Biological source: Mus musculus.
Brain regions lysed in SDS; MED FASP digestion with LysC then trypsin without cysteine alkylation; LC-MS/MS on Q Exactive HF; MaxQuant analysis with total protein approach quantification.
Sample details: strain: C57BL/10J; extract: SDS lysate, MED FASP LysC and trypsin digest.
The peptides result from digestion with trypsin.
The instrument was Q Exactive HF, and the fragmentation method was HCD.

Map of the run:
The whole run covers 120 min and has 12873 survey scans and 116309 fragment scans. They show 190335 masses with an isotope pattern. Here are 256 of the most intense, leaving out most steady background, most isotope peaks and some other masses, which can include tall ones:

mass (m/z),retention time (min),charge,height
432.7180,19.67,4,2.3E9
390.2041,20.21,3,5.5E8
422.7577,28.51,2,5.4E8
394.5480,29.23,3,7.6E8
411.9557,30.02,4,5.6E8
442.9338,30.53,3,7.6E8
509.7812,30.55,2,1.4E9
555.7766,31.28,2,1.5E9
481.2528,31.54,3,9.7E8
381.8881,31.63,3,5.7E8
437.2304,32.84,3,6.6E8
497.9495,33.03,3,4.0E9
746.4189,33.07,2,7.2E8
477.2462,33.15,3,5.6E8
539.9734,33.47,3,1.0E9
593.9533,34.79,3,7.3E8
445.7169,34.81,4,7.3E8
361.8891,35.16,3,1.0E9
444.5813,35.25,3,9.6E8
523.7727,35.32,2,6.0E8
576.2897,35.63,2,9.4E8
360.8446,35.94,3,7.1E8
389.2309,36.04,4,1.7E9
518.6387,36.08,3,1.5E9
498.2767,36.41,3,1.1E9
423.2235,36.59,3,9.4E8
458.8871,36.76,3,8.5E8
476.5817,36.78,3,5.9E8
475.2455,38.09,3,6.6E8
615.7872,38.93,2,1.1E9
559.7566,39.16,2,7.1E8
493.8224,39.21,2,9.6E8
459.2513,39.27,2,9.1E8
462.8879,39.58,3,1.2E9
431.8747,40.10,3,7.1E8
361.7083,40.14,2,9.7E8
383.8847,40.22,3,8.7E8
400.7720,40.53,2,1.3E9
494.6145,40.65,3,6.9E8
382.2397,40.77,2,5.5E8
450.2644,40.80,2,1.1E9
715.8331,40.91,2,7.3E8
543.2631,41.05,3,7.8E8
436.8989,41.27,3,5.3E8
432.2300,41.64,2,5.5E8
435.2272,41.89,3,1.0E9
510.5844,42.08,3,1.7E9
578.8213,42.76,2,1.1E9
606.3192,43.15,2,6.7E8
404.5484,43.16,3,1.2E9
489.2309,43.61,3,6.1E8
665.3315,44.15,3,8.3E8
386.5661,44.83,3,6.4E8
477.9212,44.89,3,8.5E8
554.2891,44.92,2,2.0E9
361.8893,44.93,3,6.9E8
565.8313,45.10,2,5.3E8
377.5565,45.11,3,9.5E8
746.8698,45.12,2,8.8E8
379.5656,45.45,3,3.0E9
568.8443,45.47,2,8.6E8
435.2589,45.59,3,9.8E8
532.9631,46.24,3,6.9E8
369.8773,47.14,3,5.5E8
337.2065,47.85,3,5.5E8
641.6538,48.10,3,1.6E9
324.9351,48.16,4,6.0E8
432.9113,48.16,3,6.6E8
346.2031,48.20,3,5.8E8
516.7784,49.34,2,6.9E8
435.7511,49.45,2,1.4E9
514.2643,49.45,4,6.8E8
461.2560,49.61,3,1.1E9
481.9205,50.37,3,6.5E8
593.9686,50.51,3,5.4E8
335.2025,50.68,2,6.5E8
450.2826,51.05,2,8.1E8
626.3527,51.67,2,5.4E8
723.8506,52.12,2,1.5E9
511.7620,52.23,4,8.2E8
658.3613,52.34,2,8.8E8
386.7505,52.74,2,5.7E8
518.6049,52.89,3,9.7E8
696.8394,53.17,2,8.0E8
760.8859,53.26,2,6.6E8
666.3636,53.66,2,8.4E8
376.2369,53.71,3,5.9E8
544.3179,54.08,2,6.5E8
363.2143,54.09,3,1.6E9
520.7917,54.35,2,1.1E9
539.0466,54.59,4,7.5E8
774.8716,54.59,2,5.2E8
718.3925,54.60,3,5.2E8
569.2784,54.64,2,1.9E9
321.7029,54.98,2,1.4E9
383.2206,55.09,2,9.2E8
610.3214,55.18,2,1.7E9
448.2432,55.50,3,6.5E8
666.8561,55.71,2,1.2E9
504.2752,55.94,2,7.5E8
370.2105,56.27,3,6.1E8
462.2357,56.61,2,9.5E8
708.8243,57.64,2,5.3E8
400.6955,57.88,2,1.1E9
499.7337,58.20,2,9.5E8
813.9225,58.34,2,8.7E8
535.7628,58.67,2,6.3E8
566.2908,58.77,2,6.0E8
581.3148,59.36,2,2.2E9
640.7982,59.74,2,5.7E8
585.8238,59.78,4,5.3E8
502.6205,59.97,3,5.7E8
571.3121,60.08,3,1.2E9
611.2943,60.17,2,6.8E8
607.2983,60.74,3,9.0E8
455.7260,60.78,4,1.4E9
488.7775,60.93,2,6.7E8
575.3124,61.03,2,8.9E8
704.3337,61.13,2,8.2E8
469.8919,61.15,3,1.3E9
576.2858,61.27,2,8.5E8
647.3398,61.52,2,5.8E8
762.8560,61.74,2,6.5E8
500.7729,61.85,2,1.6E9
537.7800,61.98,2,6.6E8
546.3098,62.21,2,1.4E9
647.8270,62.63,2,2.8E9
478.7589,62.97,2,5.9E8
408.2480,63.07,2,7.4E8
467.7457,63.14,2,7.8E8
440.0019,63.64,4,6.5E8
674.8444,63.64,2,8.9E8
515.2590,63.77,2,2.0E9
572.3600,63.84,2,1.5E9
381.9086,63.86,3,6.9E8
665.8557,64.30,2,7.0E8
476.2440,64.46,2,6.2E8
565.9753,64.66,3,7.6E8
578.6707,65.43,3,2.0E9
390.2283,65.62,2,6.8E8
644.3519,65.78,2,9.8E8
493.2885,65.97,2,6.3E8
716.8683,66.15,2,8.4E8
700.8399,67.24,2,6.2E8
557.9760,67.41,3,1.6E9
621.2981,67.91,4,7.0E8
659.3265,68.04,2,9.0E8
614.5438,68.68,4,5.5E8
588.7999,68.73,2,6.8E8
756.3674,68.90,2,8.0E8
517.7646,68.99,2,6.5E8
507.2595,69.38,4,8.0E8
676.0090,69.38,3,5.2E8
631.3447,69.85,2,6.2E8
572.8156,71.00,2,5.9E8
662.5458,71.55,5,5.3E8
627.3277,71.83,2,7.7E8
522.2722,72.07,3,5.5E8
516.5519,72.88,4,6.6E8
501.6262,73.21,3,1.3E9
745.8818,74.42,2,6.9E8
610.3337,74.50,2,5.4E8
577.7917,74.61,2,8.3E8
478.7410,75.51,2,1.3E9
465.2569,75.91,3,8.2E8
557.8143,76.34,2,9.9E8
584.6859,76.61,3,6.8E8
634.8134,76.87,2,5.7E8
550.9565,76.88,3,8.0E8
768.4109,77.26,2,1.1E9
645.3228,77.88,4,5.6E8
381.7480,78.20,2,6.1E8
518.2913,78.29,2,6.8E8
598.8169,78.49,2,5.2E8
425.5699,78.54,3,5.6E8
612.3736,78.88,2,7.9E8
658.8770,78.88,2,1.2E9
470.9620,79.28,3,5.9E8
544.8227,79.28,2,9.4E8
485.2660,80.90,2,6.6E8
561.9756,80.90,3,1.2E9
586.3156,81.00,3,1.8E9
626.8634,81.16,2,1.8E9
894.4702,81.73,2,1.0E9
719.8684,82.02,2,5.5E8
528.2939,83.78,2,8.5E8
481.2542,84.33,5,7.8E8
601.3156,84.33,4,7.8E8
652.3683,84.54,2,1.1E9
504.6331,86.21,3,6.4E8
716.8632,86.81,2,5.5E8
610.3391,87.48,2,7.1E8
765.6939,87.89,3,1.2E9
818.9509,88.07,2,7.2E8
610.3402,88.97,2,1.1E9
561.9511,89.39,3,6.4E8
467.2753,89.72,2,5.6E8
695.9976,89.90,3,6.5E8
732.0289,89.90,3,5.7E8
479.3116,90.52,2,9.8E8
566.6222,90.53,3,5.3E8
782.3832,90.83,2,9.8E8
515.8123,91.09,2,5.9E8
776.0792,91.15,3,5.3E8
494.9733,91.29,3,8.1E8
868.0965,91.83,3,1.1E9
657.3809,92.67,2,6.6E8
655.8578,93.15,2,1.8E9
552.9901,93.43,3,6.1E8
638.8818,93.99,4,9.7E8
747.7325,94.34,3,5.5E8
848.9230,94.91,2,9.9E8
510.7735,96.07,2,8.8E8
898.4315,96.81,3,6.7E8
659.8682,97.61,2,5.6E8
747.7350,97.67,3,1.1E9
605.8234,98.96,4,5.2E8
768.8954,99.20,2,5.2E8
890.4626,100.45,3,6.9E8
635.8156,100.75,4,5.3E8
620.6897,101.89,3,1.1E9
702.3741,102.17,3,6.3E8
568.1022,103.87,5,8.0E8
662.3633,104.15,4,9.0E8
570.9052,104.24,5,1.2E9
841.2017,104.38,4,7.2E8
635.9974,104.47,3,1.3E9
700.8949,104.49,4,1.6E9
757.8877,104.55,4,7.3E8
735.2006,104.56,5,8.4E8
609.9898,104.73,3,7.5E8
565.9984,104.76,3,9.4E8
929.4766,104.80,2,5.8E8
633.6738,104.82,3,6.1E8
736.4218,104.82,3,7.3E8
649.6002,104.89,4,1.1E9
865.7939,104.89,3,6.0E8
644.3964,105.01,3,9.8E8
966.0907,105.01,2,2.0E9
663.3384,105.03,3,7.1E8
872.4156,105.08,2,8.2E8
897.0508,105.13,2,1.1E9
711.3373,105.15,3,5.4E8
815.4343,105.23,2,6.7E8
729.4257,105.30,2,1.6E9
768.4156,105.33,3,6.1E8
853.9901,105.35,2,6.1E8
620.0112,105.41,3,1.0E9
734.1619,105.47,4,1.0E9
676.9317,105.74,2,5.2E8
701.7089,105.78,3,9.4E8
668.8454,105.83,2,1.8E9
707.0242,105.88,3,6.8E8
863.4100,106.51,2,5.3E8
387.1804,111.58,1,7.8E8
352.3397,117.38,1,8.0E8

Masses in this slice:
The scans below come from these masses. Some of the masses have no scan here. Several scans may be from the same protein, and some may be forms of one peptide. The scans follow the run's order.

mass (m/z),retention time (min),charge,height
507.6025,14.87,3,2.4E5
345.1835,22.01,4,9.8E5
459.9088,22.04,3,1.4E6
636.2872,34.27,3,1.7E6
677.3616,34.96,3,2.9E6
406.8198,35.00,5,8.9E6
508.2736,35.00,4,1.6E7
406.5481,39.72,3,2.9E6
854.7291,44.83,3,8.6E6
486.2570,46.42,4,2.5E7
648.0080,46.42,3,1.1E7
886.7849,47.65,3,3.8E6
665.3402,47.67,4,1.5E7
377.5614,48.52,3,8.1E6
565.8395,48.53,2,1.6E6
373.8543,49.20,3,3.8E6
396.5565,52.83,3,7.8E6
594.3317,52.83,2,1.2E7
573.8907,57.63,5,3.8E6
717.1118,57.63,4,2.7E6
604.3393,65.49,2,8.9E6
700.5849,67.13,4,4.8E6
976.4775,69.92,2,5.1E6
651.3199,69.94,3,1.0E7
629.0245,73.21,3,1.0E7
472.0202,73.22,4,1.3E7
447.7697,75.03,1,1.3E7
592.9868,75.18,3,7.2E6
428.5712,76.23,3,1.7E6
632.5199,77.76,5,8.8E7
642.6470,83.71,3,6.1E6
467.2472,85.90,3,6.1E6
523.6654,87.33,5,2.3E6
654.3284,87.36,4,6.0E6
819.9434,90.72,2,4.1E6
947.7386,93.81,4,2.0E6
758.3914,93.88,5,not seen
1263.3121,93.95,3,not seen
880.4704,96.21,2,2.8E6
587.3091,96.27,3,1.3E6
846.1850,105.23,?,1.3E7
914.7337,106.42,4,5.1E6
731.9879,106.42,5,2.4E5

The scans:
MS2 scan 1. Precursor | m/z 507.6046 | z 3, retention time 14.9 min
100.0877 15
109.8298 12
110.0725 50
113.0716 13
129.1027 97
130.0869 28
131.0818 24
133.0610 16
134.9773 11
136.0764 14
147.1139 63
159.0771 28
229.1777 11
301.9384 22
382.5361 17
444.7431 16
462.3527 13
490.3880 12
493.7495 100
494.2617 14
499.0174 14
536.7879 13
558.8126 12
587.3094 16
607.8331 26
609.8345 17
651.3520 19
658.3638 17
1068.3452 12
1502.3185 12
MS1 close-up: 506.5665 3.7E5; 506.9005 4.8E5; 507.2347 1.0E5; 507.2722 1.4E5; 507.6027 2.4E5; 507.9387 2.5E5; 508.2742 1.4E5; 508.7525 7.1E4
Fragment matches: -
Match: no reliable match

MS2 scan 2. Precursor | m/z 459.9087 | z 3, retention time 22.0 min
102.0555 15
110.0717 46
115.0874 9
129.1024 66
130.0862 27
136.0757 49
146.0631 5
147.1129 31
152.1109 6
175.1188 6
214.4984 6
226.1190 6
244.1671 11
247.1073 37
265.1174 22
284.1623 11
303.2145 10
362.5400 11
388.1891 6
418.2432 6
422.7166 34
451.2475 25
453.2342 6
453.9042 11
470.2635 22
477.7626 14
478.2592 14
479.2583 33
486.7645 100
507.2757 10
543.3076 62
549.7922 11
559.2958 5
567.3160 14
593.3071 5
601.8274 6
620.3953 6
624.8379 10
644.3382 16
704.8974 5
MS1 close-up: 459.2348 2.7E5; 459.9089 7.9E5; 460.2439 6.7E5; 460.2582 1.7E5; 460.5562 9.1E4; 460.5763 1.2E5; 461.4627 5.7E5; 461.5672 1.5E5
Fragment matches: 102.0555 a1 | 129.1024 y1-H2O | 130.0862 y1-NH3 | 136.0757 Imm-Y | 147.1129 y1 | 152.1109 y2(2+) | 265.1174 a2 | 303.2145 y2 | 362.5400 y9(3+) | 388.1891 b3-H2O | 418.2432 y3 | 451.2475 y7(2+) | 453.9042 parent-H2O(3+) | 477.7626 y8-H2O(2+) | 486.7645 y8(2+) | 543.3076 y9(2+) | 624.8379 y10(2+) | 644.3382 y5
Match: EYLARTPEDRK
Confidence: confident

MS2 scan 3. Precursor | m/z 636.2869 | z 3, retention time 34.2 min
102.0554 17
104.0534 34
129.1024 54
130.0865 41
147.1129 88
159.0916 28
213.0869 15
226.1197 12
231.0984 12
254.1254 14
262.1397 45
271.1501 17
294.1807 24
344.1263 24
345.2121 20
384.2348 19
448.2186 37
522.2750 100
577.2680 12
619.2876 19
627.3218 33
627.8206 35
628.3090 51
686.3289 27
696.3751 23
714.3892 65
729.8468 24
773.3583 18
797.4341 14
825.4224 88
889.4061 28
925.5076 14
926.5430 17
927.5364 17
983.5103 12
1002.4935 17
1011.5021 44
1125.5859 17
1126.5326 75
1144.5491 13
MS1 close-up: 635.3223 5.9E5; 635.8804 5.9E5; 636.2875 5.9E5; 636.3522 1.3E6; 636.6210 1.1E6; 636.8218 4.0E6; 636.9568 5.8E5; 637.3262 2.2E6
Fragment matches: 102.0554 a1 | 104.0534 Imm-M | 129.1024 y1-H2O | 130.0865 y1-NH3 | 147.1129 y1 | 213.0869 b2-H2O | 231.0984 b2 | 344.1263 b3-H2O | 686.3289 y13(2+) | 696.3751 y6-H2O | 714.3892 y6 | 729.8468 y14(2+) | 773.3583 y15(2+) | 889.4061 y17(2+)
Match: ETMSSGGAEDDIPQGERK
Confidence: fairly confident
Another precursor seems to contribute: NRLPSQEWDK [z=2] - 262.1397 y2 | 271.1501 b2 | 384.2348 b3 | 448.2186 y3 | 825.4224 b7 | 1002.4935 y8 | 1011.5021 b8 | 1126.5326 b9

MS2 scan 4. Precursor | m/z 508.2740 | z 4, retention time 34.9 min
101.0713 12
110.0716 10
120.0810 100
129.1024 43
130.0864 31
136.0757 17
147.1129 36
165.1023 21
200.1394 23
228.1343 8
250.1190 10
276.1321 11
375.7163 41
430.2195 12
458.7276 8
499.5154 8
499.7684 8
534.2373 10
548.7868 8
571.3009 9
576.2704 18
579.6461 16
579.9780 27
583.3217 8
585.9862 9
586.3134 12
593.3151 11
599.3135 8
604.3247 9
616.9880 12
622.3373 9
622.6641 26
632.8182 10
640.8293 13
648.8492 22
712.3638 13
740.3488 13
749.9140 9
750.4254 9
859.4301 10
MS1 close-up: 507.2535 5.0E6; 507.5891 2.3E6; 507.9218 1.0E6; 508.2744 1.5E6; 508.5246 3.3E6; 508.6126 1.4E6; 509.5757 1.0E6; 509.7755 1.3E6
Fragment matches: 101.0713 Imm-Q | 110.0716 Imm-H | 120.0810 Imm-F | 129.1024 y1-H2O | 130.0864 y1-NH3 | 136.0757 Imm-Y | 147.1129 y1 | 200.1394 int(QV-CO) | 228.1343 int(QV) | 276.1321 b2 | 375.7163 y6(2+) | 640.8293 b10(2+) | 749.9140 y12(2+) | 750.4254 y6
Match: FQQQHRQVLDNRYGLK
Confidence: fairly confident

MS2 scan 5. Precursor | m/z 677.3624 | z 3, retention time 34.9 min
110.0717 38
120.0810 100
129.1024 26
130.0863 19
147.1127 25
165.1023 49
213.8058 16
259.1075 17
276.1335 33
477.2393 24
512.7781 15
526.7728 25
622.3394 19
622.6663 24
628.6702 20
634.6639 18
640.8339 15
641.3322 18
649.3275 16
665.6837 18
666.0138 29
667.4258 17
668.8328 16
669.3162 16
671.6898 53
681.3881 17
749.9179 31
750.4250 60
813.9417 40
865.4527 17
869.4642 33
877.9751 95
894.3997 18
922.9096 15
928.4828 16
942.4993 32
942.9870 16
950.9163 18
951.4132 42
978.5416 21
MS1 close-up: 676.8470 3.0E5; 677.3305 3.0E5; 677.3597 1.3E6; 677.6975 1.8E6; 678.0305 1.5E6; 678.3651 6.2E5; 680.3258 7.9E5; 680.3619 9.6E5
Same neutral mass as scan 4, at another charge and at about the same time. The peaks in common include scan 4's b2, b10(2+), y1, y6 and y12(2+).
Fragment matches: 110.0717 Imm-H | 120.0810 Imm-F | 129.1024 y1-H2O | 130.0863 y1-NH3 | 147.1127 y1 | 259.1075 b2-NH3 | 276.1335 b2 | 477.2393 b7(2+) | 526.7728 b8(2+) | 640.8339 b10(2+) | 641.3322 b10(2+) M+1 | 669.3162 b5 | 671.6898 parent-NH3(3+) | 681.3881 y11(2+) | 749.9179 y12(2+) | 750.4250 y6 | 813.9417 y13(2+) | 865.4527 y7 | 869.4642 y14-NH3(2+) | 877.9751 y14(2+) | 978.5416 y8
Match: FQQQHRQVLDNRYGLK
Confidence: confident

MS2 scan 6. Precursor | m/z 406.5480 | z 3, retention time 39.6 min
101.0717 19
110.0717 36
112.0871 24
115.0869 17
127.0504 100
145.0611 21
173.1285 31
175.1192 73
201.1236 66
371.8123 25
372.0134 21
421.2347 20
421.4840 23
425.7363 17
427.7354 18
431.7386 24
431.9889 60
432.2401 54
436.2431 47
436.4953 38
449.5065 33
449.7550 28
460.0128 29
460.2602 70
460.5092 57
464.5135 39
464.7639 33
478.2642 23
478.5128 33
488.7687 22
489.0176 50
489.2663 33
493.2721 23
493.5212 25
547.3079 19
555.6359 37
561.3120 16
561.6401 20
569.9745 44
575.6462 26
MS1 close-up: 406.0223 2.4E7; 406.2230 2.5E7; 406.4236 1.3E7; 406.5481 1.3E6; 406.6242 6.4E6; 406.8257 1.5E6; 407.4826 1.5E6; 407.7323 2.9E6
Fragment matches: -
Match: unassigned

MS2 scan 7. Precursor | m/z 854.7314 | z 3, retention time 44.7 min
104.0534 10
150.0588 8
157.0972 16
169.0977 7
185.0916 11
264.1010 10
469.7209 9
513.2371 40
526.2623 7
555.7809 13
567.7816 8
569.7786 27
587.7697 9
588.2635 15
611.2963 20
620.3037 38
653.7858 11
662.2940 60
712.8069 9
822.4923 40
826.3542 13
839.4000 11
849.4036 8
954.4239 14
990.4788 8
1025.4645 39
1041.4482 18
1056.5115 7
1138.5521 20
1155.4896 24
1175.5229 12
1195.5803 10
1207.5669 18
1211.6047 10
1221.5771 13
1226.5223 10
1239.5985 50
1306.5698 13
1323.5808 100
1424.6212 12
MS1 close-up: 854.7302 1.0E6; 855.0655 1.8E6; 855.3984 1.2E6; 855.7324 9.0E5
Fragment matches: 104.0534 Imm-M | 150.0588 y1 | 157.0972 a2 | 169.0977 int(PA) | 185.0916 b2 | 264.1010 y2 | 513.2371 b10(2+) | 569.7786 b11(2+) | 611.2963 b12-H2O(2+) | 620.3037 b12(2+) | 653.7858 y12-NH3(2+) | 662.2940 y12(2+) | 826.3542 y7 | 839.4000 b8 | 954.4239 y8 | 990.4788 b19(2+) | 1025.4645 b10 | 1041.4482 y9 | 1138.5521 b11 | 1155.4896 y10 | 1211.6047 a12 | 1221.5771 b12-H2O | 1226.5223 y11 | 1239.5985 b12 | 1323.5808 y12 | 1424.6212 y13
Match: SPPREGSQGELTPANSQSRMSTNM
Confidence: confident

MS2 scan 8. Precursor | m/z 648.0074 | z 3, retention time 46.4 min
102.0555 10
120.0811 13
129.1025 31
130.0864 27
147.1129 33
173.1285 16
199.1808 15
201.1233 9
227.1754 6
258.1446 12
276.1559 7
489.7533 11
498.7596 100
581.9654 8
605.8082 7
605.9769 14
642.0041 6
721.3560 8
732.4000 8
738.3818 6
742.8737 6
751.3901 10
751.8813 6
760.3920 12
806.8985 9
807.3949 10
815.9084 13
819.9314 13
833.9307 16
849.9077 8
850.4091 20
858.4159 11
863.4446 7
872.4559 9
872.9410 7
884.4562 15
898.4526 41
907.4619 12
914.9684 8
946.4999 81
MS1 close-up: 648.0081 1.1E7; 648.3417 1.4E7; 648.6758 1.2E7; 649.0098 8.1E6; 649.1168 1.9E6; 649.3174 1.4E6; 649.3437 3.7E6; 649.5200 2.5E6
Fragment matches: 102.0555 Imm-E | 120.0811 Imm-F | 129.1025 y1-H2O | 130.0864 y1-NH3 | 147.1129 y1 | 199.1808 a2 | 227.1754 b2 | 258.1446 y2-H2O | 276.1559 y2 | 489.7533 y8-H2O(2+) | 498.7596 y8(2+) | 605.8082 y10(2+) | 642.0041 parent-H2O(3+) | 732.4000 b6 | 751.3901 b13-H2O(2+) | 751.8813 b13-NH3(2+) | 760.3920 b13(2+) | 833.9307 b14(2+) | 849.9077 y14-NH3(2+) | 858.4159 y14(2+) | 898.4526 b15(2+) | 914.9684 y15(2+) | 946.4999 b8
Match: ILYARDVDQRSTTFEK
Confidence: fairly confident

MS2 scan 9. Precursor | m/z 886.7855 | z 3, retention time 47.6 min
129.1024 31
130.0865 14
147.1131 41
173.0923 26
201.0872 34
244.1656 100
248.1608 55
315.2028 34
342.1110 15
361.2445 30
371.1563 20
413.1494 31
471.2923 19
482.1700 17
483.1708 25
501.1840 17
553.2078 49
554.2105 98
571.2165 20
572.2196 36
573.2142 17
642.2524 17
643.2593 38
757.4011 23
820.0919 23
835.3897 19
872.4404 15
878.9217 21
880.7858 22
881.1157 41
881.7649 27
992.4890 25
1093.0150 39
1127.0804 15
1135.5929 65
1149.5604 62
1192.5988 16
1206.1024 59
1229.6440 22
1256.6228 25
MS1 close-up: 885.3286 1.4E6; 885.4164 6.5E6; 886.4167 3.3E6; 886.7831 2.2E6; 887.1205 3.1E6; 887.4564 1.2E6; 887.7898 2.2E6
Fragment matches: 129.1024 y1-H2O | 130.0865 y1-NH3 | 147.1131 y1 | 173.0923 a2 | 201.0872 b2 | 248.1608 y2 | 361.2445 y3 | 371.1563 b4-H2O | 820.0919 y22(3+) | 835.3897 b15(2+) | 878.9217 b16(2+) | 880.7858 parent-H2O(3+) | 881.1157 parent-NH3(3+) | 1093.0150 b20(2+) | 1127.0804 y20-NH3(2+) | 1135.5929 y20(2+) | 1149.5604 b21(2+) | 1206.1024 b22(2+) | 1229.6440 y22(2+) | 1256.6228 b23(2+)
Match: AESTPEIAEQRGERDSQTQAILTK
Confidence: fairly confident

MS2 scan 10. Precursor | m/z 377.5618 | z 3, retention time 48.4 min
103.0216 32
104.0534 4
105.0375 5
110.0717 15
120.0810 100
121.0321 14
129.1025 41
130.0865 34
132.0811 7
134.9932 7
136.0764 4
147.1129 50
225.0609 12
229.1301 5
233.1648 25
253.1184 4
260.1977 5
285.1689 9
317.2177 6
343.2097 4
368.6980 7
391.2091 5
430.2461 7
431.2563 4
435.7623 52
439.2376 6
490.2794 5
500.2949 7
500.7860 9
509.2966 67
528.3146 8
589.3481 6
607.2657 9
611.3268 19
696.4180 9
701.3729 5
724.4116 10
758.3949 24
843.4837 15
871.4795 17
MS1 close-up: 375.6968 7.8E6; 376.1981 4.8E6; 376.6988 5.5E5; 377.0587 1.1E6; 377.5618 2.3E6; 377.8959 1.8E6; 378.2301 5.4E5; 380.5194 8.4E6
Fragment matches: 120.0810 Imm-F | 129.1025 y1-H2O | 130.0865 y1-NH3 | 147.1129 y1 | 233.1648 a2 | 260.1977 y2 | 317.2177 y3 | 343.2097 int(SRV) | 391.2091 int(FSR) | 435.7623 y8(2+) | 490.2794 int(FSRV) | 500.2949 y9-H2O(2+) | 500.7860 y9-NH3(2+) | 509.2966 y9(2+) | 528.3146 y5 | 843.4837 a8 | 871.4795 b8
Match: LFSRVPNGLK
Confidence: confident

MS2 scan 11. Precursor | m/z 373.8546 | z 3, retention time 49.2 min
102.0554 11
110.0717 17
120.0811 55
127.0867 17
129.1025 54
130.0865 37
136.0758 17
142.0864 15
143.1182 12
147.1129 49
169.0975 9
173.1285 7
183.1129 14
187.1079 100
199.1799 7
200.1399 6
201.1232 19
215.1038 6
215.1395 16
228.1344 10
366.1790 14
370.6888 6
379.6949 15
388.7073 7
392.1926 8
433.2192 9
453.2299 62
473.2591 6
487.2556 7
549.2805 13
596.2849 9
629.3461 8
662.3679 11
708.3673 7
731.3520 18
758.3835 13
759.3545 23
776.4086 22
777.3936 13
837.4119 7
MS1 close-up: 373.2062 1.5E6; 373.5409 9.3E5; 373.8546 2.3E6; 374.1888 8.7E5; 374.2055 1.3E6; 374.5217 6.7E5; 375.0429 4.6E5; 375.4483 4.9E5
Fragment matches: 102.0554 Imm-E | 120.0811 Imm-F | 129.1025 y1-H2O | 130.0865 y1-NH3 | 136.0758 Imm-Y | 147.1129 y1 | 187.1079 a2 | 215.1038 b2 | 370.6888 y5-H2O(2+) | 379.6949 y5(2+) | 433.2192 int(FER) | 453.2299 y6(2+) | 596.2849 int(FERY) | 629.3461 y4 | 758.3835 y5
Match: DVFERYYK
Confidence: confident

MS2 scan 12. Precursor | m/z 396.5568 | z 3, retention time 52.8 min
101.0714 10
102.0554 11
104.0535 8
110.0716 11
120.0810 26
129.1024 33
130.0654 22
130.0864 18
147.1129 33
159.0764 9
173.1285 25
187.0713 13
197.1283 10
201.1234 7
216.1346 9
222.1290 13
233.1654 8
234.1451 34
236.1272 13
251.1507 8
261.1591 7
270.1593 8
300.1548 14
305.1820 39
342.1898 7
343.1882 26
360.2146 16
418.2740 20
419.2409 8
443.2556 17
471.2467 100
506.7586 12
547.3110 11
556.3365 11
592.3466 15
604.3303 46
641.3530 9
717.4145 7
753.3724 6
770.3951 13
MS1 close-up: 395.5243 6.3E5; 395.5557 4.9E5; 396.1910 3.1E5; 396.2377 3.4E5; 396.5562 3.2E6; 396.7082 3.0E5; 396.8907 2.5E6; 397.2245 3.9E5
Fragment matches: 101.0714 Imm-Q | 102.0554 Imm-E | 129.1024 y1-H2O | 130.0864 y1-NH3 | 147.1129 y1 | 159.0764 int(AS) | 187.0713 int(GE) | 201.1234 y4-NH3(2+) | 216.1346 y2-H2O | 234.1451 y2 | 236.1272 b3(2+) | 300.1548 int(IGE) | 305.1820 y3 | 343.1882 b2 | 443.2556 a3 | 471.2467 b3 | 547.3110 y5 | 604.3303 y6 | 641.3530 b5 | 717.4145 y7 | 753.3724 b6-NH3 | 770.3951 b6
Match: RWQIGEIASK
Confidence: confident

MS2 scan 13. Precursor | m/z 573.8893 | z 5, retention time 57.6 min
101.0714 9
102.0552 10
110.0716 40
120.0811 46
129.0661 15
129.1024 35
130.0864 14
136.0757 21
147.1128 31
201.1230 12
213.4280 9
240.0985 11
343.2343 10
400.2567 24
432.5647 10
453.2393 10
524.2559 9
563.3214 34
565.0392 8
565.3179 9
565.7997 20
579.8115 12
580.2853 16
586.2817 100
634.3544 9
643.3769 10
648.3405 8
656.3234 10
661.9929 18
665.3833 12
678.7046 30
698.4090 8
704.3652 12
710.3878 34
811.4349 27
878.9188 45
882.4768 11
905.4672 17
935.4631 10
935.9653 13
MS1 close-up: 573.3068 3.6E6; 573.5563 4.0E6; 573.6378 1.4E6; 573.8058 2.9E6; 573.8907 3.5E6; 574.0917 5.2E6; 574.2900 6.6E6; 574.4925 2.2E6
Fragment matches: 101.0714 Imm-Q | 110.0716 Imm-H | 120.0811 Imm-F | 129.1024 y1-H2O | 130.0864 y1-NH3 | 136.0757 Imm-Y | 147.1128 y1 | 343.2343 y3 | 400.2567 y4 | 432.5647 b11(3+) | 524.2559 b14(3+) | 563.3214 y5 | 579.8115 b10(2+) | 586.2817 b16(3+) | 648.3405 b11(2+) | 661.9929 b18(3+) | 710.3878 y6 | 811.4349 y7 | 878.9188 b16(2+) | 882.4768 y8 | 935.4631 b17(2+) | 935.9653 b17(2+) M+1
Match: HSGRQLTLQHHMGSADLNATFYGPVK
Confidence: fairly confident

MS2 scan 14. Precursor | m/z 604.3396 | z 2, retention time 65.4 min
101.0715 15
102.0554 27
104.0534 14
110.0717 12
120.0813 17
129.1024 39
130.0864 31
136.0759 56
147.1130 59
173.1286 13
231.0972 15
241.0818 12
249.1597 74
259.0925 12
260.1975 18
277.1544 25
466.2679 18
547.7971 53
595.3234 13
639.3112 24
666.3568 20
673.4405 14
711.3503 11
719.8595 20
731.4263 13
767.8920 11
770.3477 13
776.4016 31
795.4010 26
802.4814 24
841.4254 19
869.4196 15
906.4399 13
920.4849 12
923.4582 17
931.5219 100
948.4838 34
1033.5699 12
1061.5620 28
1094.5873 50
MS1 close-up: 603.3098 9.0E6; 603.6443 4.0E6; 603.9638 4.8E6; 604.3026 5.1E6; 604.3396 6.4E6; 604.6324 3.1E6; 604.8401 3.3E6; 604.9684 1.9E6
Fragment matches: 102.0554 Imm-E | 129.1024 y1-H2O | 130.0864 y1-NH3 | 136.0759 Imm-Y | 147.1130 y1 | 249.1597 a2 | 277.1544 b2 | 466.2679 y7(2+) | 673.4405 y5 | 802.4814 y6 | 931.5219 y7 | 1033.5699 a8 | 1061.5620 b8
Match: YIEEEKIRK
Confidence: tentative
Other possibilities: IYEEEKIRK (doubtful)
Another precursor seems to contribute: EEIERMVQEAERYK [z=3] - 259.0925 b2 | 595.3234 y4 | 666.3568 y5 | 795.4010 y6 | 923.4582 y7

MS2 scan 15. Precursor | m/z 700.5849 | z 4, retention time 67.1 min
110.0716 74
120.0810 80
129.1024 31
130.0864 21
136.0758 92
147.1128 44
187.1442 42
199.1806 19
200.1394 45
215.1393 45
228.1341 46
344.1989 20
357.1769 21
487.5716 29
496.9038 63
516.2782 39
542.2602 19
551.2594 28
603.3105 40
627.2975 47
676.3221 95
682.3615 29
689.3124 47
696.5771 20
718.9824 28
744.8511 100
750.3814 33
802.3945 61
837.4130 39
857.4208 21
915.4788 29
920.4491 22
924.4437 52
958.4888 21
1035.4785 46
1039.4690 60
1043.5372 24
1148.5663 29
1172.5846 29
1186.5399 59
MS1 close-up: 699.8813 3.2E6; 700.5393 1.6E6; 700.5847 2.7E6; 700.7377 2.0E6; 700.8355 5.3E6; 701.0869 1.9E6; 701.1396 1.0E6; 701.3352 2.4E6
Fragment matches: 110.0716 Imm-H | 129.1024 y1-H2O | 130.0864 y1-NH3 | 136.0758 Imm-Y | 147.1128 y1 | 496.9038 b13(3+) | 551.2594 b14(3+) | 627.2975 b16(3+) | 676.3221 b12(2+) | 682.3615 b6-NH3 | 718.9824 b19(3+) | 744.8511 b13(2+) | 920.4491 y9 | 1035.4785 y10 | 1148.5663 y11
Match: ESIRRGHDDLGDHYLDCGDLSNALK
Confidence: fairly confident
Another precursor seems to contribute: LTFDSSFSPNTGK [z=2] - 215.1393 b2 | 516.2782 y5 | 603.3105 y6 | 750.3814 y7 | 837.4130 y8 | 924.4437 y9 | 1039.4690 y10 | 1186.5399 y11

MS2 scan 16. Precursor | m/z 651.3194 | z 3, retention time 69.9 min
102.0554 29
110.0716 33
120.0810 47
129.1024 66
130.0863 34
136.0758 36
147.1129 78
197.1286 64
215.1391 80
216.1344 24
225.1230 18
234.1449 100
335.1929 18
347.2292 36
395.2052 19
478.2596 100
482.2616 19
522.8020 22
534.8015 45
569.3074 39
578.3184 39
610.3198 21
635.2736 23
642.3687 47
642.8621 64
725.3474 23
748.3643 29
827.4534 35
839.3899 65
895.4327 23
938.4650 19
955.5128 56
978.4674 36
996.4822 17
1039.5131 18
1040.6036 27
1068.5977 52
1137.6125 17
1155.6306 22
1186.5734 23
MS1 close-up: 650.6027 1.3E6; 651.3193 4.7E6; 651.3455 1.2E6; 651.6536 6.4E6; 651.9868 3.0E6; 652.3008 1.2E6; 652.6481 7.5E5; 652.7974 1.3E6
Fragment matches: 102.0554 a1 | 110.0716 Imm-H | 120.0810 Imm-F | 129.1024 y1-H2O | 130.0863 y1-NH3 | 147.1129 y1 | 215.1391 a2 | 216.1344 y2-H2O | 225.1230 b2-H2O | 234.1449 y2 | 335.1929 y3 | 395.2052 int(SGHI) | 482.2616 y4 | 610.3198 y5 | 635.2736 b6-H2O | 725.3474 y6 | 748.3643 b7-H2O | 839.3899 y7 | 895.4327 b8-H2O | 938.4650 y8 | 996.4822 b9-H2O | 1039.5131 y9 | 1186.5734 y10
Match: EIESGHIFTVNDQFTSK
Confidence: confident

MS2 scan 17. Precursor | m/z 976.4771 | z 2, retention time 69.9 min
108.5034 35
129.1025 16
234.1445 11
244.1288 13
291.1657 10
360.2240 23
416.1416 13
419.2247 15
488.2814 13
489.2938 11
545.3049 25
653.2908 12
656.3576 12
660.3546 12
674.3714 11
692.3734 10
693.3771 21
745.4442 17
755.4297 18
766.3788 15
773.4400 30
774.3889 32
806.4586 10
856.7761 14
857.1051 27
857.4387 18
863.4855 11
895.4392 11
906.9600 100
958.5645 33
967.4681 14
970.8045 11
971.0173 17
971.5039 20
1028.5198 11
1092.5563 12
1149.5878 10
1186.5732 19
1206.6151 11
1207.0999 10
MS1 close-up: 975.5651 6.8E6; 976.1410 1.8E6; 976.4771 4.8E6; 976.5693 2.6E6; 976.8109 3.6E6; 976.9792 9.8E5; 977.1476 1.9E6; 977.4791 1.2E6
Fragment matches: 129.1025 y1-H2O | 234.1445 y2 | 653.2908 b6 | 766.3788 b7 | 895.4392 b8-H2O | 967.4681 parent-H2O(2+) | 1186.5732 y10
Match: EIESGHIFTVNDQFTSK
Confidence: tentative

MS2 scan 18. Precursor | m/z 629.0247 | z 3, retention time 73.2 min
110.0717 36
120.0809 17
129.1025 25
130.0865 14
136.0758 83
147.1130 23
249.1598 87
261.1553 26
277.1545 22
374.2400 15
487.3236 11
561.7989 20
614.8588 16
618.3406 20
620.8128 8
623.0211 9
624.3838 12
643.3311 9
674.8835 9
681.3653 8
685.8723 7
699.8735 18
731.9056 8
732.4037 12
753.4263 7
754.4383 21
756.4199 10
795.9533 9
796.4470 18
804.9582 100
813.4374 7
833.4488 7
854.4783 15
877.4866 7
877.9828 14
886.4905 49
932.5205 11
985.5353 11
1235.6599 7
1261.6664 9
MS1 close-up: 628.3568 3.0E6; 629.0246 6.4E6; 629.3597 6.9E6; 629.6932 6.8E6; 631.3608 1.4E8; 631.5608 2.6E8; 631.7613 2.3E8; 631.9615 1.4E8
Fragment matches: 110.0717 Imm-H | 129.1025 y1-H2O | 130.0865 y1-NH3 | 136.0758 Imm-Y | 147.1130 y1 | 249.1598 a2 | 261.1553 y2 | 277.1545 b2 | 374.2400 y3 | 487.3236 y4 | 623.0211 parent-H2O(3+) | 624.3838 y5 | 699.8735 b12(2+) | 753.4263 y6 | 754.4383 y13(2+) | 756.4199 b13(2+) | 795.9533 y14-H2O(2+) | 796.4470 y14-NH3(2+) | 804.9582 y14(2+) | 833.4488 b7 | 854.4783 y7 | 877.4866 y15-H2O(2+) | 877.9828 y15-NH3(2+) | 886.4905 y15(2+) | 932.5205 b8
Match: LYTGLREVVTEHLINK
Confidence: confident

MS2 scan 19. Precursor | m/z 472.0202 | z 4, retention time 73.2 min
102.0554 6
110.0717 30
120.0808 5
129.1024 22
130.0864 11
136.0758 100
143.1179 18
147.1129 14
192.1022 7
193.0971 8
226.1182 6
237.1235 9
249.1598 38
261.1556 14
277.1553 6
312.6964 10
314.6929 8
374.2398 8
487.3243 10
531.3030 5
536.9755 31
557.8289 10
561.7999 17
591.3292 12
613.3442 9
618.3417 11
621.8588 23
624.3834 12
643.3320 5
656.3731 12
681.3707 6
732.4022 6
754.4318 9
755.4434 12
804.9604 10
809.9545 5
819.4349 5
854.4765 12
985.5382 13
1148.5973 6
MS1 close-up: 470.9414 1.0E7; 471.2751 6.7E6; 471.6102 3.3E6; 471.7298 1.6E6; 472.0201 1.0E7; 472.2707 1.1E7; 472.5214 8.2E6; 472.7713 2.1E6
The same neutral mass as scan 18, in a different charge state and at about the same time. Shared peaks include scan 18's y1, y2, y3, y4, y5, y7, y13(2+) and y14(2+).
Fragment matches: 102.0554 Imm-E | 110.0717 Imm-H | 129.1024 y1-H2O | 130.0864 y1-NH3 | 136.0758 Imm-Y | 147.1129 y1 | 249.1598 a2 | 261.1556 y2 | 277.1553 b2 | 312.6964 y5(2+) | 374.2398 y3 | 487.3243 y4 | 536.9755 y14(3+) | 591.3292 y10(2+) | 624.3834 y5 | 754.4318 y13(2+) | 804.9604 y14(2+) | 854.4765 y7
Match: LYTGLREVVTEHLINK
Confidence: confident

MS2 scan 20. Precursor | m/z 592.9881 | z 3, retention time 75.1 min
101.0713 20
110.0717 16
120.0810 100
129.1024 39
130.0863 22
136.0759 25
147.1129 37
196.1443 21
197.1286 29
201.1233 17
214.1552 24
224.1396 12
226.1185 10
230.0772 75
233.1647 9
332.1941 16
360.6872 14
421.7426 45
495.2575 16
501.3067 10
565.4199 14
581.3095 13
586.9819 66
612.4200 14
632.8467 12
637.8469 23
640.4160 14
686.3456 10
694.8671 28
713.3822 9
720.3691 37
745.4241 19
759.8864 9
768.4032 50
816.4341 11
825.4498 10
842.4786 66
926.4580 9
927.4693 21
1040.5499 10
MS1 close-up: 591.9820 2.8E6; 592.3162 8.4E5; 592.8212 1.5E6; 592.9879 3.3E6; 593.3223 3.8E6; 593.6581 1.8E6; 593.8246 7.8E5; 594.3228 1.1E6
Fragment matches: 101.0713 a1 | 120.0810 Imm-F | 129.1024 y1-H2O | 130.0863 y1-NH3 | 136.0759 Imm-Y | 147.1129 y1 | 214.1552 a2 | 224.1396 b2-H2O | 226.1185 int(PQ) | 332.1941 y3 | 360.6872 y6(2+) | 495.2575 y4 | 586.9819 parent-H2O(3+) | 632.8467 b11-H2O(2+) | 637.8469 y11(2+) | 694.8671 y12(2+) | 720.3691 y6 | 759.8864 y13-NH3(2+) | 768.4032 y13(2+) | 816.4341 y7-NH3 | 927.4693 b8-NH3 | 1040.5499 b9-NH3
Match: QLFNGLRDLPQYGQK
Confidence: confident

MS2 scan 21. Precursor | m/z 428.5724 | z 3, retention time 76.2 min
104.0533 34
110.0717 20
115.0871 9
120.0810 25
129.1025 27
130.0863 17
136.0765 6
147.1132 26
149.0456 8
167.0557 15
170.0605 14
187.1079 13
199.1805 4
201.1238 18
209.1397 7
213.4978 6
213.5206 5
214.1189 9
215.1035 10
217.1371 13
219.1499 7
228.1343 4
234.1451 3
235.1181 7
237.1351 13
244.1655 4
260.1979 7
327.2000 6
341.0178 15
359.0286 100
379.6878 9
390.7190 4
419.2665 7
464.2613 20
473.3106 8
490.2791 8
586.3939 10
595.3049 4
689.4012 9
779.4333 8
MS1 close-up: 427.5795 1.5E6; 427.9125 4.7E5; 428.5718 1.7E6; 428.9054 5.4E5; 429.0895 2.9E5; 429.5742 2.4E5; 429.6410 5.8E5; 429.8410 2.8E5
Fragment matches: 104.0533 Imm-M | 110.0717 Imm-H | 129.1025 y1-H2O | 130.0863 y1-NH3 | 147.1132 y1 | 209.1397 a2 | 237.1351 b2 | 260.1979 y2 | 464.2613 b4 | 473.3106 y4 | 586.3939 y5 | 595.3049 b5 | 689.4012 y6
Match: HVINMCLNVIK
Confidence: confident

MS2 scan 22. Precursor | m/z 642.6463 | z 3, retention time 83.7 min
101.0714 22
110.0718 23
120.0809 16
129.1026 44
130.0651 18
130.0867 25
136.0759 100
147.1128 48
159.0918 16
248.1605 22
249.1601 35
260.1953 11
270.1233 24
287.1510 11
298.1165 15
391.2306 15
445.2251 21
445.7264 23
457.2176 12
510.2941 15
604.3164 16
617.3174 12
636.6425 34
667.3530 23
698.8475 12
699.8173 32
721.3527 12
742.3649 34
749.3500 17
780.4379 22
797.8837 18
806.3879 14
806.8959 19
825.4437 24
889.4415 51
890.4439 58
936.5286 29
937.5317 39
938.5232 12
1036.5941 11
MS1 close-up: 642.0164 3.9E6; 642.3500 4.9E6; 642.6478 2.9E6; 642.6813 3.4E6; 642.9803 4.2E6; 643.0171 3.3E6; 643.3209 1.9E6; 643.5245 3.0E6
Fragment matches: 101.0714 a1 | 120.0809 Imm-F | 129.1026 y1-H2O | 130.0867 y1-NH3 | 136.0759 Imm-Y | 147.1128 y1 | 159.0918 Imm-W | 248.1605 y2 | 287.1510 a2 | 298.1165 b2-NH3 | 510.2941 y4 | 617.3174 y10(2+) | 636.6425 parent-H2O(3+) | 698.8475 y11(2+) | 699.8173 b11-H2O(2+) | 742.3649 y12(2+) | 749.3500 b12-H2O(2+) | 797.8837 y13-NH3(2+) | 806.3879 y13(2+) | 806.8959 y13(2+) M+1
Match: QWQSYFGRTFDVYTK
Confidence: confident

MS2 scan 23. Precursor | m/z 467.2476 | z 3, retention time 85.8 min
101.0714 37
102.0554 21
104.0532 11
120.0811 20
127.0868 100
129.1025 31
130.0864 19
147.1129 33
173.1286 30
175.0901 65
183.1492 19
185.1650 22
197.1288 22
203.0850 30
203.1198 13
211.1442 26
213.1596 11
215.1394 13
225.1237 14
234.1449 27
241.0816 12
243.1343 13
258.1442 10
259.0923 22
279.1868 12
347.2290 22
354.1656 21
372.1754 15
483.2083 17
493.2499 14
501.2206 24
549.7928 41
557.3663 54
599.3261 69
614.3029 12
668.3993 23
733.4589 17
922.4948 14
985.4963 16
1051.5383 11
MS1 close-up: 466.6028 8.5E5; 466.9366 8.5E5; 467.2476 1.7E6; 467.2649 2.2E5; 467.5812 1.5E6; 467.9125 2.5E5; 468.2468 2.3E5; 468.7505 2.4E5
Fragment matches: 101.0714 Imm-Q | 102.0554 Imm-E | 104.0532 Imm-M | 120.0811 Imm-F | 129.1025 y1-H2O | 130.0864 y1-NH3 | 147.1129 y1 | 175.0901 a2 | 203.0850 b2 | 258.1442 y2-H2O | 493.2499 y7(2+) | 549.7928 y8(2+) | 599.3261 y9(2+) | 985.4963 y7
Match: AMVLFRFMQEK
Confidence: fairly confident

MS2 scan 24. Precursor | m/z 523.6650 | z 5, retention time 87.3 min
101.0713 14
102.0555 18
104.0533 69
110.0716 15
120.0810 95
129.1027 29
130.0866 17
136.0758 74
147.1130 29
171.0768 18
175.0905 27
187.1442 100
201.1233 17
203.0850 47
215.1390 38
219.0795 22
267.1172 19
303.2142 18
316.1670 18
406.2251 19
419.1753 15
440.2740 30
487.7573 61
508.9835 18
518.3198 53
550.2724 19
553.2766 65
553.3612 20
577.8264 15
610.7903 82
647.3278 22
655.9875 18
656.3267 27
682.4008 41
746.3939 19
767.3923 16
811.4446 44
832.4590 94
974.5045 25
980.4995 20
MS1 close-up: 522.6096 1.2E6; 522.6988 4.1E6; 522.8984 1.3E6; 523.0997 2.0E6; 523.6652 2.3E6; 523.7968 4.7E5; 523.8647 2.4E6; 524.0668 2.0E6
Fragment matches: 101.0713 Imm-Q | 102.0555 Imm-E | 104.0533 Imm-M | 110.0716 Imm-H | 120.0810 Imm-F | 129.1027 y1-H2O | 130.0866 y1-NH3 | 136.0758 Imm-Y | 147.1130 y1 | 175.0905 a2 | 201.1233 int(LS) | 203.0850 b2 | 303.2142 y2 | 316.1670 b3 | 406.2251 y6(2+) | 440.2740 y3 | 487.7573 y7(2+) | 550.2724 b5 | 553.2766 y8(2+) | 553.3612 y4 | 610.7903 y9(2+) | 655.9875 y15(3+) | 656.3267 y15(3+) M+1 | 682.4008 y5 | 811.4446 y6 | 974.5045 y7
Match: MALSFVQRTFNVDMYEEIHRK
Confidence: confident

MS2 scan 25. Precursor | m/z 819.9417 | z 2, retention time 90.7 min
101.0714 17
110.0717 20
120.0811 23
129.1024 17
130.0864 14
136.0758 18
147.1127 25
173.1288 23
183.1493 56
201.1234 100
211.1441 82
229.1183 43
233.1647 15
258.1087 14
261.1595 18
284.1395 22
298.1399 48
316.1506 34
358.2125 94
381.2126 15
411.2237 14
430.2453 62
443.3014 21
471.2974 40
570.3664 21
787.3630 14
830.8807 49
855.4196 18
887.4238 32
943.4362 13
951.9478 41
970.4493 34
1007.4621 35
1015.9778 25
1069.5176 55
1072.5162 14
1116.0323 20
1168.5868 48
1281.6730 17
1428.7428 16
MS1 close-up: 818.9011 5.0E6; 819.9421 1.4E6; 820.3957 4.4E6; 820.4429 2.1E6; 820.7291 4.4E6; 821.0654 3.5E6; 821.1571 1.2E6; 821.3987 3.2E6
Fragment matches: 120.0811 Imm-F | 129.1024 y1-H2O | 130.0864 y1-NH3 | 136.0758 Imm-Y | 147.1127 y1 | 183.1493 a2 | 211.1441 b2 | 233.1647 int(LF-CO) | 261.1595 int(LF) | 358.2125 b3 | 381.2126 y3 | 443.3014 a4 | 471.2974 b4 | 570.3664 b5 | 855.4196 y8 | 970.4493 y9 | 1069.5176 y10 | 1168.5868 y11 | 1281.6730 y12 | 1428.7428 y13
Match: PLFIVVDSSNSVAYK
Confidence: confident

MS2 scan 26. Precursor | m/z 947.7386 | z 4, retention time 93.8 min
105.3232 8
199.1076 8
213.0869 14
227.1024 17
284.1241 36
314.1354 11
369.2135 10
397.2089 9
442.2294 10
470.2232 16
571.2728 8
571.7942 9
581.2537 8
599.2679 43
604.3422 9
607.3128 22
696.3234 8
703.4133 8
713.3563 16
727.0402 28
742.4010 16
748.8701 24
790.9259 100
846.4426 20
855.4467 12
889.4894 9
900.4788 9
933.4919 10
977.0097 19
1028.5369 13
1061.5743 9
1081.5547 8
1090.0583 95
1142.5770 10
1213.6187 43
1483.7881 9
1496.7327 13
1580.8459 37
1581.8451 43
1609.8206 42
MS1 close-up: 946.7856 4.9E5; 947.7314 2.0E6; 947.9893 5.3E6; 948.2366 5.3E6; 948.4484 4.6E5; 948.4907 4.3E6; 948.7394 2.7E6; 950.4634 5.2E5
Fragment matches: 199.1076 int(PE-CO) | 213.0869 int(PD) | 227.1024 int(PE) | 284.1241 int(APD) | 314.1354 int(PES) | 397.2089 int(PDAI) | 442.2294 b8-NH3(2+) | 470.2232 int(PESGV) | 571.7942 b10(2+) | 599.2679 int(PESGVE) | 604.3422 y5 | 607.3128 b11(2+) | 703.4133 y6 | 713.3563 b13(2+) | 727.0402 y20(3+) | 742.4010 y13(2+) | 748.8701 b14(2+) | 790.9259 y14(2+) | 846.4426 y15-H2O(2+) | 855.4467 y15(2+) | 889.4894 y7 | 900.4788 b8 | 933.4919 y17(2+) | 977.0097 y18(2+) | 1028.5369 b9 | 1061.5743 y9 | 1090.0583 y20(2+) | 1142.5770 b10 | 1213.6187 b11 | 1483.7881 y13 | 1496.7327 b14 | 1580.8459 y14 | 1581.8451 y14 M+1 | 1609.8206 b15
Match: LSEATRELQNAPDAIPESGVEPPPLDTAWVEATRK
Confidence: fairly confident

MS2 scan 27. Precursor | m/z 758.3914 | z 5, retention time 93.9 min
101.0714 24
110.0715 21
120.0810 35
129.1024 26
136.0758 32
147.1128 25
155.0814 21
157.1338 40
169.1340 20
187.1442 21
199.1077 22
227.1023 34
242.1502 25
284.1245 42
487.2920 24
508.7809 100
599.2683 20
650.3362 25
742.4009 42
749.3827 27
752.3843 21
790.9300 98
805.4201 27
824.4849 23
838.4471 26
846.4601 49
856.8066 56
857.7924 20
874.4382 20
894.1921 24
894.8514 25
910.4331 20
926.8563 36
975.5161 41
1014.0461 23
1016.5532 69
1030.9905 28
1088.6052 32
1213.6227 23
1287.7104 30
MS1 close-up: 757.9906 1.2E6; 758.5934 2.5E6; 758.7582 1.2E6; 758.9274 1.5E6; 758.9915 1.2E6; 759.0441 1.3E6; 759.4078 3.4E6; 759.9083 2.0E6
The same neutral mass as scan 26, at another charge and at about the same time. Shared peaks include scan 26's b11, y13(2+) and y14(2+).
Fragment matches: 101.0714 Imm-Q | 129.1024 y1-H2O | 147.1128 y1 | 742.4009 y13(2+) | 790.9300 y14(2+) | 805.4201 b15(2+) | 1213.6227 b11
Match: LSEATRELQNAPDAIPESGVEPPPLDTAWVEATRK
Confidence: tentative

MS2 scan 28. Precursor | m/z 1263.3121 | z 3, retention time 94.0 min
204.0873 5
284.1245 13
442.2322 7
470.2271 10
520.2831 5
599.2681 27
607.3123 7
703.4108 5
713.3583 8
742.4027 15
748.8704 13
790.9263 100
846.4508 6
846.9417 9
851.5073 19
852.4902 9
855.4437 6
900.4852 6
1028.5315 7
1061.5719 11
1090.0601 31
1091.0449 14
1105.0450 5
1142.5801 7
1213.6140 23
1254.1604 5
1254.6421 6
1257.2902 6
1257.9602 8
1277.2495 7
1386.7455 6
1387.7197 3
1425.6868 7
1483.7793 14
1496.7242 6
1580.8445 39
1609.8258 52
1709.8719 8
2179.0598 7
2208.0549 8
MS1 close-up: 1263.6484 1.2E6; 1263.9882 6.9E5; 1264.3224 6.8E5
Same neutral mass as scan 26, at another charge and at about the same time. The peaks in common include that scan's y6, y9, y13, y13(2+), y14, y14(2+), y15(2+) and y20(2+).
Fragment matches: 284.1245 int(APD) | 442.2322 b8-NH3(2+) | 470.2271 int(PESGV) | 599.2681 int(PESGVE) | 607.3123 b11(2+) | 703.4108 y6 | 713.3583 b13(2+) | 742.4027 y13(2+) | 748.8704 b14(2+) | 790.9263 y14(2+) | 846.4508 y15-H2O(2+) | 846.9417 y15-NH3(2+) | 855.4437 y15(2+) | 900.4852 b8 | 1028.5315 b9 | 1061.5719 y9 | 1090.0601 y20(2+) | 1142.5801 b10 | 1213.6140 b11 | 1257.2902 parent-H2O(3+) | 1386.7455 y12 | 1425.6868 b13 | 1483.7793 y13 | 1496.7242 b14 | 1580.8445 y14 | 1609.8258 b15 | 1709.8719 y15 | 2179.0598 y20 | 2208.0549 b21
Match: LSEATRELQNAPDAIPESGVEPPPLDTAWVEATRK
Confidence: fairly confident

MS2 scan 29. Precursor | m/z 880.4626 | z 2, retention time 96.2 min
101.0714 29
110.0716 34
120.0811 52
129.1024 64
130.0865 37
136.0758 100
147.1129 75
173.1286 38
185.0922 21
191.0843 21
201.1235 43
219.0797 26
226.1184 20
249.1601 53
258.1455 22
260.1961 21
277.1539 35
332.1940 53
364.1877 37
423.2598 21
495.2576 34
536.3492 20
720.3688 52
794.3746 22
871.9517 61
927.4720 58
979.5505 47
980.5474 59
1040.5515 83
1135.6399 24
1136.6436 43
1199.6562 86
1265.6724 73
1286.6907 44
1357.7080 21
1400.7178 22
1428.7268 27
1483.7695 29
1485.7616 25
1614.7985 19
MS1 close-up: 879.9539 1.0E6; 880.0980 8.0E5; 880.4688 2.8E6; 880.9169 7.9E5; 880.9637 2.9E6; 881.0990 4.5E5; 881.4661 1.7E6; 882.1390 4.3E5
Relative to scan 20, the neutral mass is about 17.03 Da lighter. The peaks in common include that scan's y1, y3, y4 and y6.
Fragment matches: 101.0714 Imm-Q | 120.0811 Imm-F | 129.1024 y1-H2O | 130.0865 y1-NH3 | 136.0758 Imm-Y | 147.1129 y1 | 226.1184 int(PQ) | 258.1455 y2-NH3 | 332.1940 y3 | 495.2576 y4 | 720.3688 y6 | 871.9517 parent-NH3(2+) | 927.4720 b8 | 1040.5515 b9 | 1199.6562 y10-H2O | 1265.6724 b11 | 1428.7268 b12 | 1485.7616 b13
Match: [Gln->pyro-Glu]-QLFNGLRDLPQYGQK
Confidence: fairly confident

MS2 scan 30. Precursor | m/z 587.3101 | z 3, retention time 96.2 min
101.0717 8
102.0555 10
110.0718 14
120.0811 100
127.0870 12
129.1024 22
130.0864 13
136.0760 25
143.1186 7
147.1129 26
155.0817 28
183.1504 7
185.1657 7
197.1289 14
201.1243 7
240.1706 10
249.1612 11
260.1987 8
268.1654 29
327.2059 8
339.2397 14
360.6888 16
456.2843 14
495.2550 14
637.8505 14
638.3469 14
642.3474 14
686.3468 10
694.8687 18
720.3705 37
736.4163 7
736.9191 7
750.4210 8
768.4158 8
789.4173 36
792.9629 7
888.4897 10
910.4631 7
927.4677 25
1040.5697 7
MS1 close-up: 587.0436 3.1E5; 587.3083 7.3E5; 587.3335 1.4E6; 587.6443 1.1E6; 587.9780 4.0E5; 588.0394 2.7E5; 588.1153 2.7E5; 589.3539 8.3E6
The same neutral mass as scan 29, at another charge and at about the same time. Recurring here: scan 29's b8, b9, y1, y4 and y6.
Fragment matches: 101.0717 Imm-Q | 120.0811 Imm-F | 129.1024 y1-H2O | 130.0864 y1-NH3 | 136.0760 Imm-Y | 147.1129 y1 | 197.1289 a2 | 360.6888 y6(2+) | 495.2550 y4 | 637.8505 y11(2+) | 638.3469 y11(2+) M+1 | 686.3468 y12-NH3(2+) | 694.8687 y12(2+) | 720.3705 y6 | 768.4158 y13(2+) | 927.4677 b8 | 1040.5697 b9
Match: [Gln->pyro-Glu]-QLFNGLRDLPQYGQK
Confidence: confident

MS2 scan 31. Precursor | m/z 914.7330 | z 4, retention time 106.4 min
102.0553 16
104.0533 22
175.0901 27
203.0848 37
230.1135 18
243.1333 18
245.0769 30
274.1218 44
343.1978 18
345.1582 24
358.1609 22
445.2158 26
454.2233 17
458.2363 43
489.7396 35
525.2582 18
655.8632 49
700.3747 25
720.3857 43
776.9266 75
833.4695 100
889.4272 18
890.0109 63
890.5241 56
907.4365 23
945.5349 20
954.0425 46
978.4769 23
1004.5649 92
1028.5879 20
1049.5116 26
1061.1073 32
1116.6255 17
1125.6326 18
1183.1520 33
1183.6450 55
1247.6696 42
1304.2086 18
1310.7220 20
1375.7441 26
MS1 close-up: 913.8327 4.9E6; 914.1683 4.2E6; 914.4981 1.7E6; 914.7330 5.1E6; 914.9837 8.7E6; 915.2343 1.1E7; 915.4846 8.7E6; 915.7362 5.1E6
Fragment matches: 102.0553 Imm-E | 104.0533 Imm-M | 175.0901 a2 | 203.0848 b2 | 230.1135 int(TQ) | 243.1333 int(LE) | 245.0769 int(ED) | 274.1218 b3 | 343.1978 int(LTQ) | 345.1582 b4 | 358.1609 int(LED) | 458.2363 y4 | 655.8632 y12(2+) | 720.3857 y13(2+) | 776.9266 y14(2+) | 833.4695 y15(2+) | 889.4272 b9-H2O | 890.0109 y16(2+) | 907.4365 b9 | 945.5349 y17-NH3(2+) | 954.0425 y17(2+) | 978.4769 b10 | 1004.5649 y18(2+) | 1049.5116 b11 | 1061.1073 y19(2+) | 1116.6255 y20-H2O(2+) | 1125.6326 y20(2+) | 1183.1520 y21(2+) | 1183.6450 y21(2+) M+1 | 1247.6696 y22(2+) | 1304.2086 y23(2+) | 1310.7220 y12
Match: MAAAFNTTVAALEDELTQLILEGLINARIDSHSK
Confidence: confident

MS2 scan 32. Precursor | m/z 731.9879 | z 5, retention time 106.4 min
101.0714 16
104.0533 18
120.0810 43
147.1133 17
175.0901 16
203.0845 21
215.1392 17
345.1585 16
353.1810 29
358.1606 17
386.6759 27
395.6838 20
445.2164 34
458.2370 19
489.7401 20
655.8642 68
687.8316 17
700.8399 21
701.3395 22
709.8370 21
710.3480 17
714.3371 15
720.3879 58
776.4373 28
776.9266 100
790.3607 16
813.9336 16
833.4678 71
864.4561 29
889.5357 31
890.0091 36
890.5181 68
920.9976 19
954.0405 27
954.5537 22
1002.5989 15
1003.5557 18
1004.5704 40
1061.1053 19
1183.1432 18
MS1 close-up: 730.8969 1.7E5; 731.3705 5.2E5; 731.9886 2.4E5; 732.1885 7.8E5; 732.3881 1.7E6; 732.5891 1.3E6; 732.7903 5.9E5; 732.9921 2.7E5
The same neutral mass as scan 31, at another charge and at about the same time. Recurring here: that scan's y13(2+), y14(2+), y15(2+), y16(2+), y17(2+), y18(2+), y19(2+) and y21(2+).
Fragment matches: 101.0714 Imm-Q | 104.0533 Imm-M | 120.0810 Imm-F | 147.1133 y1 | 175.0901 a2 | 203.0845 b2 | 215.1392 int(LT) | 345.1585 b4 | 358.1606 int(LED) | 458.2370 y4 | 655.8642 y12(2+) | 720.3879 y13(2+) | 776.9266 y14(2+) | 790.3607 b8-H2O | 833.4678 y15(2+) | 890.0091 y16(2+) | 890.5181 y16(2+) M+1 | 954.0405 y17(2+) | 1004.5704 y18(2+) | 1061.1053 y19(2+) | 1183.1432 y21(2+)
Match: MAAAFNTTVAALEDELTQLILEGLINARIDSHSK
Confidence: fairly confident

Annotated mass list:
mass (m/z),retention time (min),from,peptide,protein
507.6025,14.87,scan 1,not assigned,-
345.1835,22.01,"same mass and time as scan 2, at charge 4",EYLARTPEDRK,Cul3
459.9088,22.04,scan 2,EYLARTPEDRK,Cul3
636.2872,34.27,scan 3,ETMSSGGAEDDIPQGERK,Scai
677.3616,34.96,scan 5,FQQQHRQVLDNRYGLK,Scai
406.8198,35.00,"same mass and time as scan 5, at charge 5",FQQQHRQVLDNRYGLK,Scai
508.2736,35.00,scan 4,FQQQHRQVLDNRYGLK,Scai
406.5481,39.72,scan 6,not assigned,-
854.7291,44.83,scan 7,SPPREGSQGELTPANSQSRMSTNM,Gps1
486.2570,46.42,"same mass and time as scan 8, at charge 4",ILYARDVDQRSTTFEK,Gps1
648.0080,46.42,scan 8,ILYARDVDQRSTTFEK,Gps1
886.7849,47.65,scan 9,AESTPEIAEQRGERDSQTQAILTK,Gps1
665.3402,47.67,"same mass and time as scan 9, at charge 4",AESTPEIAEQRGERDSQTQAILTK,Gps1
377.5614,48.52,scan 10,LFSRVPNGLK,Cul3
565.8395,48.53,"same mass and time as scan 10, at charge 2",LFSRVPNGLK,Cul3
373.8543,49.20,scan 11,DVFERYYK,Cul3
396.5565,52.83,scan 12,RWQIGEIASK,Scai
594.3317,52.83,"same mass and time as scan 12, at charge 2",RWQIGEIASK,Scai
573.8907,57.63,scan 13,HSGRQLTLQHHMGSADLNATFYGPVK,Cul3
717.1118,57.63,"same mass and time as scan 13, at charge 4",HSGRQLTLQHHMGSADLNATFYGPVK,Cul3
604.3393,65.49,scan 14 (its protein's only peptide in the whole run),YIEEEKIRK (uncertain),"Tex15, if the peptide is right (rests on one peptide)"
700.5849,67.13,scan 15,ESIRRGHDDLGDHYLDCGDLSNALK,Gps1
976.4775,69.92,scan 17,EIESGHIFTVNDQFTSK (uncertain),"Cul3, if the peptide is right"
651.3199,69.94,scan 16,EIESGHIFTVNDQFTSK,Cul3
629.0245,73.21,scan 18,LYTGLREVVTEHLINK,Cul3
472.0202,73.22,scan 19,LYTGLREVVTEHLINK,Cul3
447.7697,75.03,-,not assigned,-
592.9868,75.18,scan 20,QLFNGLRDLPQYGQK,Scai
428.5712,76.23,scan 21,HVINMCLNVIK,Gps1
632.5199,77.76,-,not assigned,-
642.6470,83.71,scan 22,QWQSYFGRTFDVYTK,Scai
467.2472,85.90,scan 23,AMVLFRFMQEK,Cul3
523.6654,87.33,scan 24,MALSFVQRTFNVDMYEEIHRK,Gps1
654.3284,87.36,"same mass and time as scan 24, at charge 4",MALSFVQRTFNVDMYEEIHRK,Gps1
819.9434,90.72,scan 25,PLFIVVDSSNSVAYK,Scai
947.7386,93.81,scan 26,LSEATRELQNAPDAIPESGVEPPPLDTAWVEATRK,Gps1
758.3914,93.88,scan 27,LSEATRELQNAPDAIPESGVEPPPLDTAWVEATRK (uncertain),"Gps1, if the peptide is right"
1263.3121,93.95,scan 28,LSEATRELQNAPDAIPESGVEPPPLDTAWVEATRK,Gps1
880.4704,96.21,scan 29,[Gln->pyro-Glu]-QLFNGLRDLPQYGQK,Scai
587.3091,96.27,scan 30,[Gln->pyro-Glu]-QLFNGLRDLPQYGQK,Scai
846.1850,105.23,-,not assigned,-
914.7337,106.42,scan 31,MAAAFNTTVAALEDELTQLILEGLINARIDSHSK,Gps1
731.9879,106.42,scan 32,MAAAFNTTVAALEDELTQLILEGLINARIDSHSK,Gps1

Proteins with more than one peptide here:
- Scans 2, 10, 11, 13, 16, 18, 19 and 23: 7 peptides of Cullin-3 (Cul3, Q9JLV5). These scans cover residues 73-88, 302-311, 415-433, 543-568, 652-668 and 752-762 of its 768 residues. Scan 17 may belong here too.
- Scans 3, 4, 5, 12, 20, 22, 25, 29 and 30: 6 peptides of Protein SCAI (Scai, Q8C8N2). These scans cover residues 40-57, 71-100, 104-129 and 428-442 of its 606 residues.
- Scans 7, 8, 9, 15, 21, 24, 26, 28, 31 and 32: 8 peptides of COP9 signalosome complex subunit 1 (Gps1, Q99LD4). These scans cover residues 61-116, 139-163, 177-187, 205-228, 369-418 and 448-471 of its 471 residues. Scan 27 may belong here too.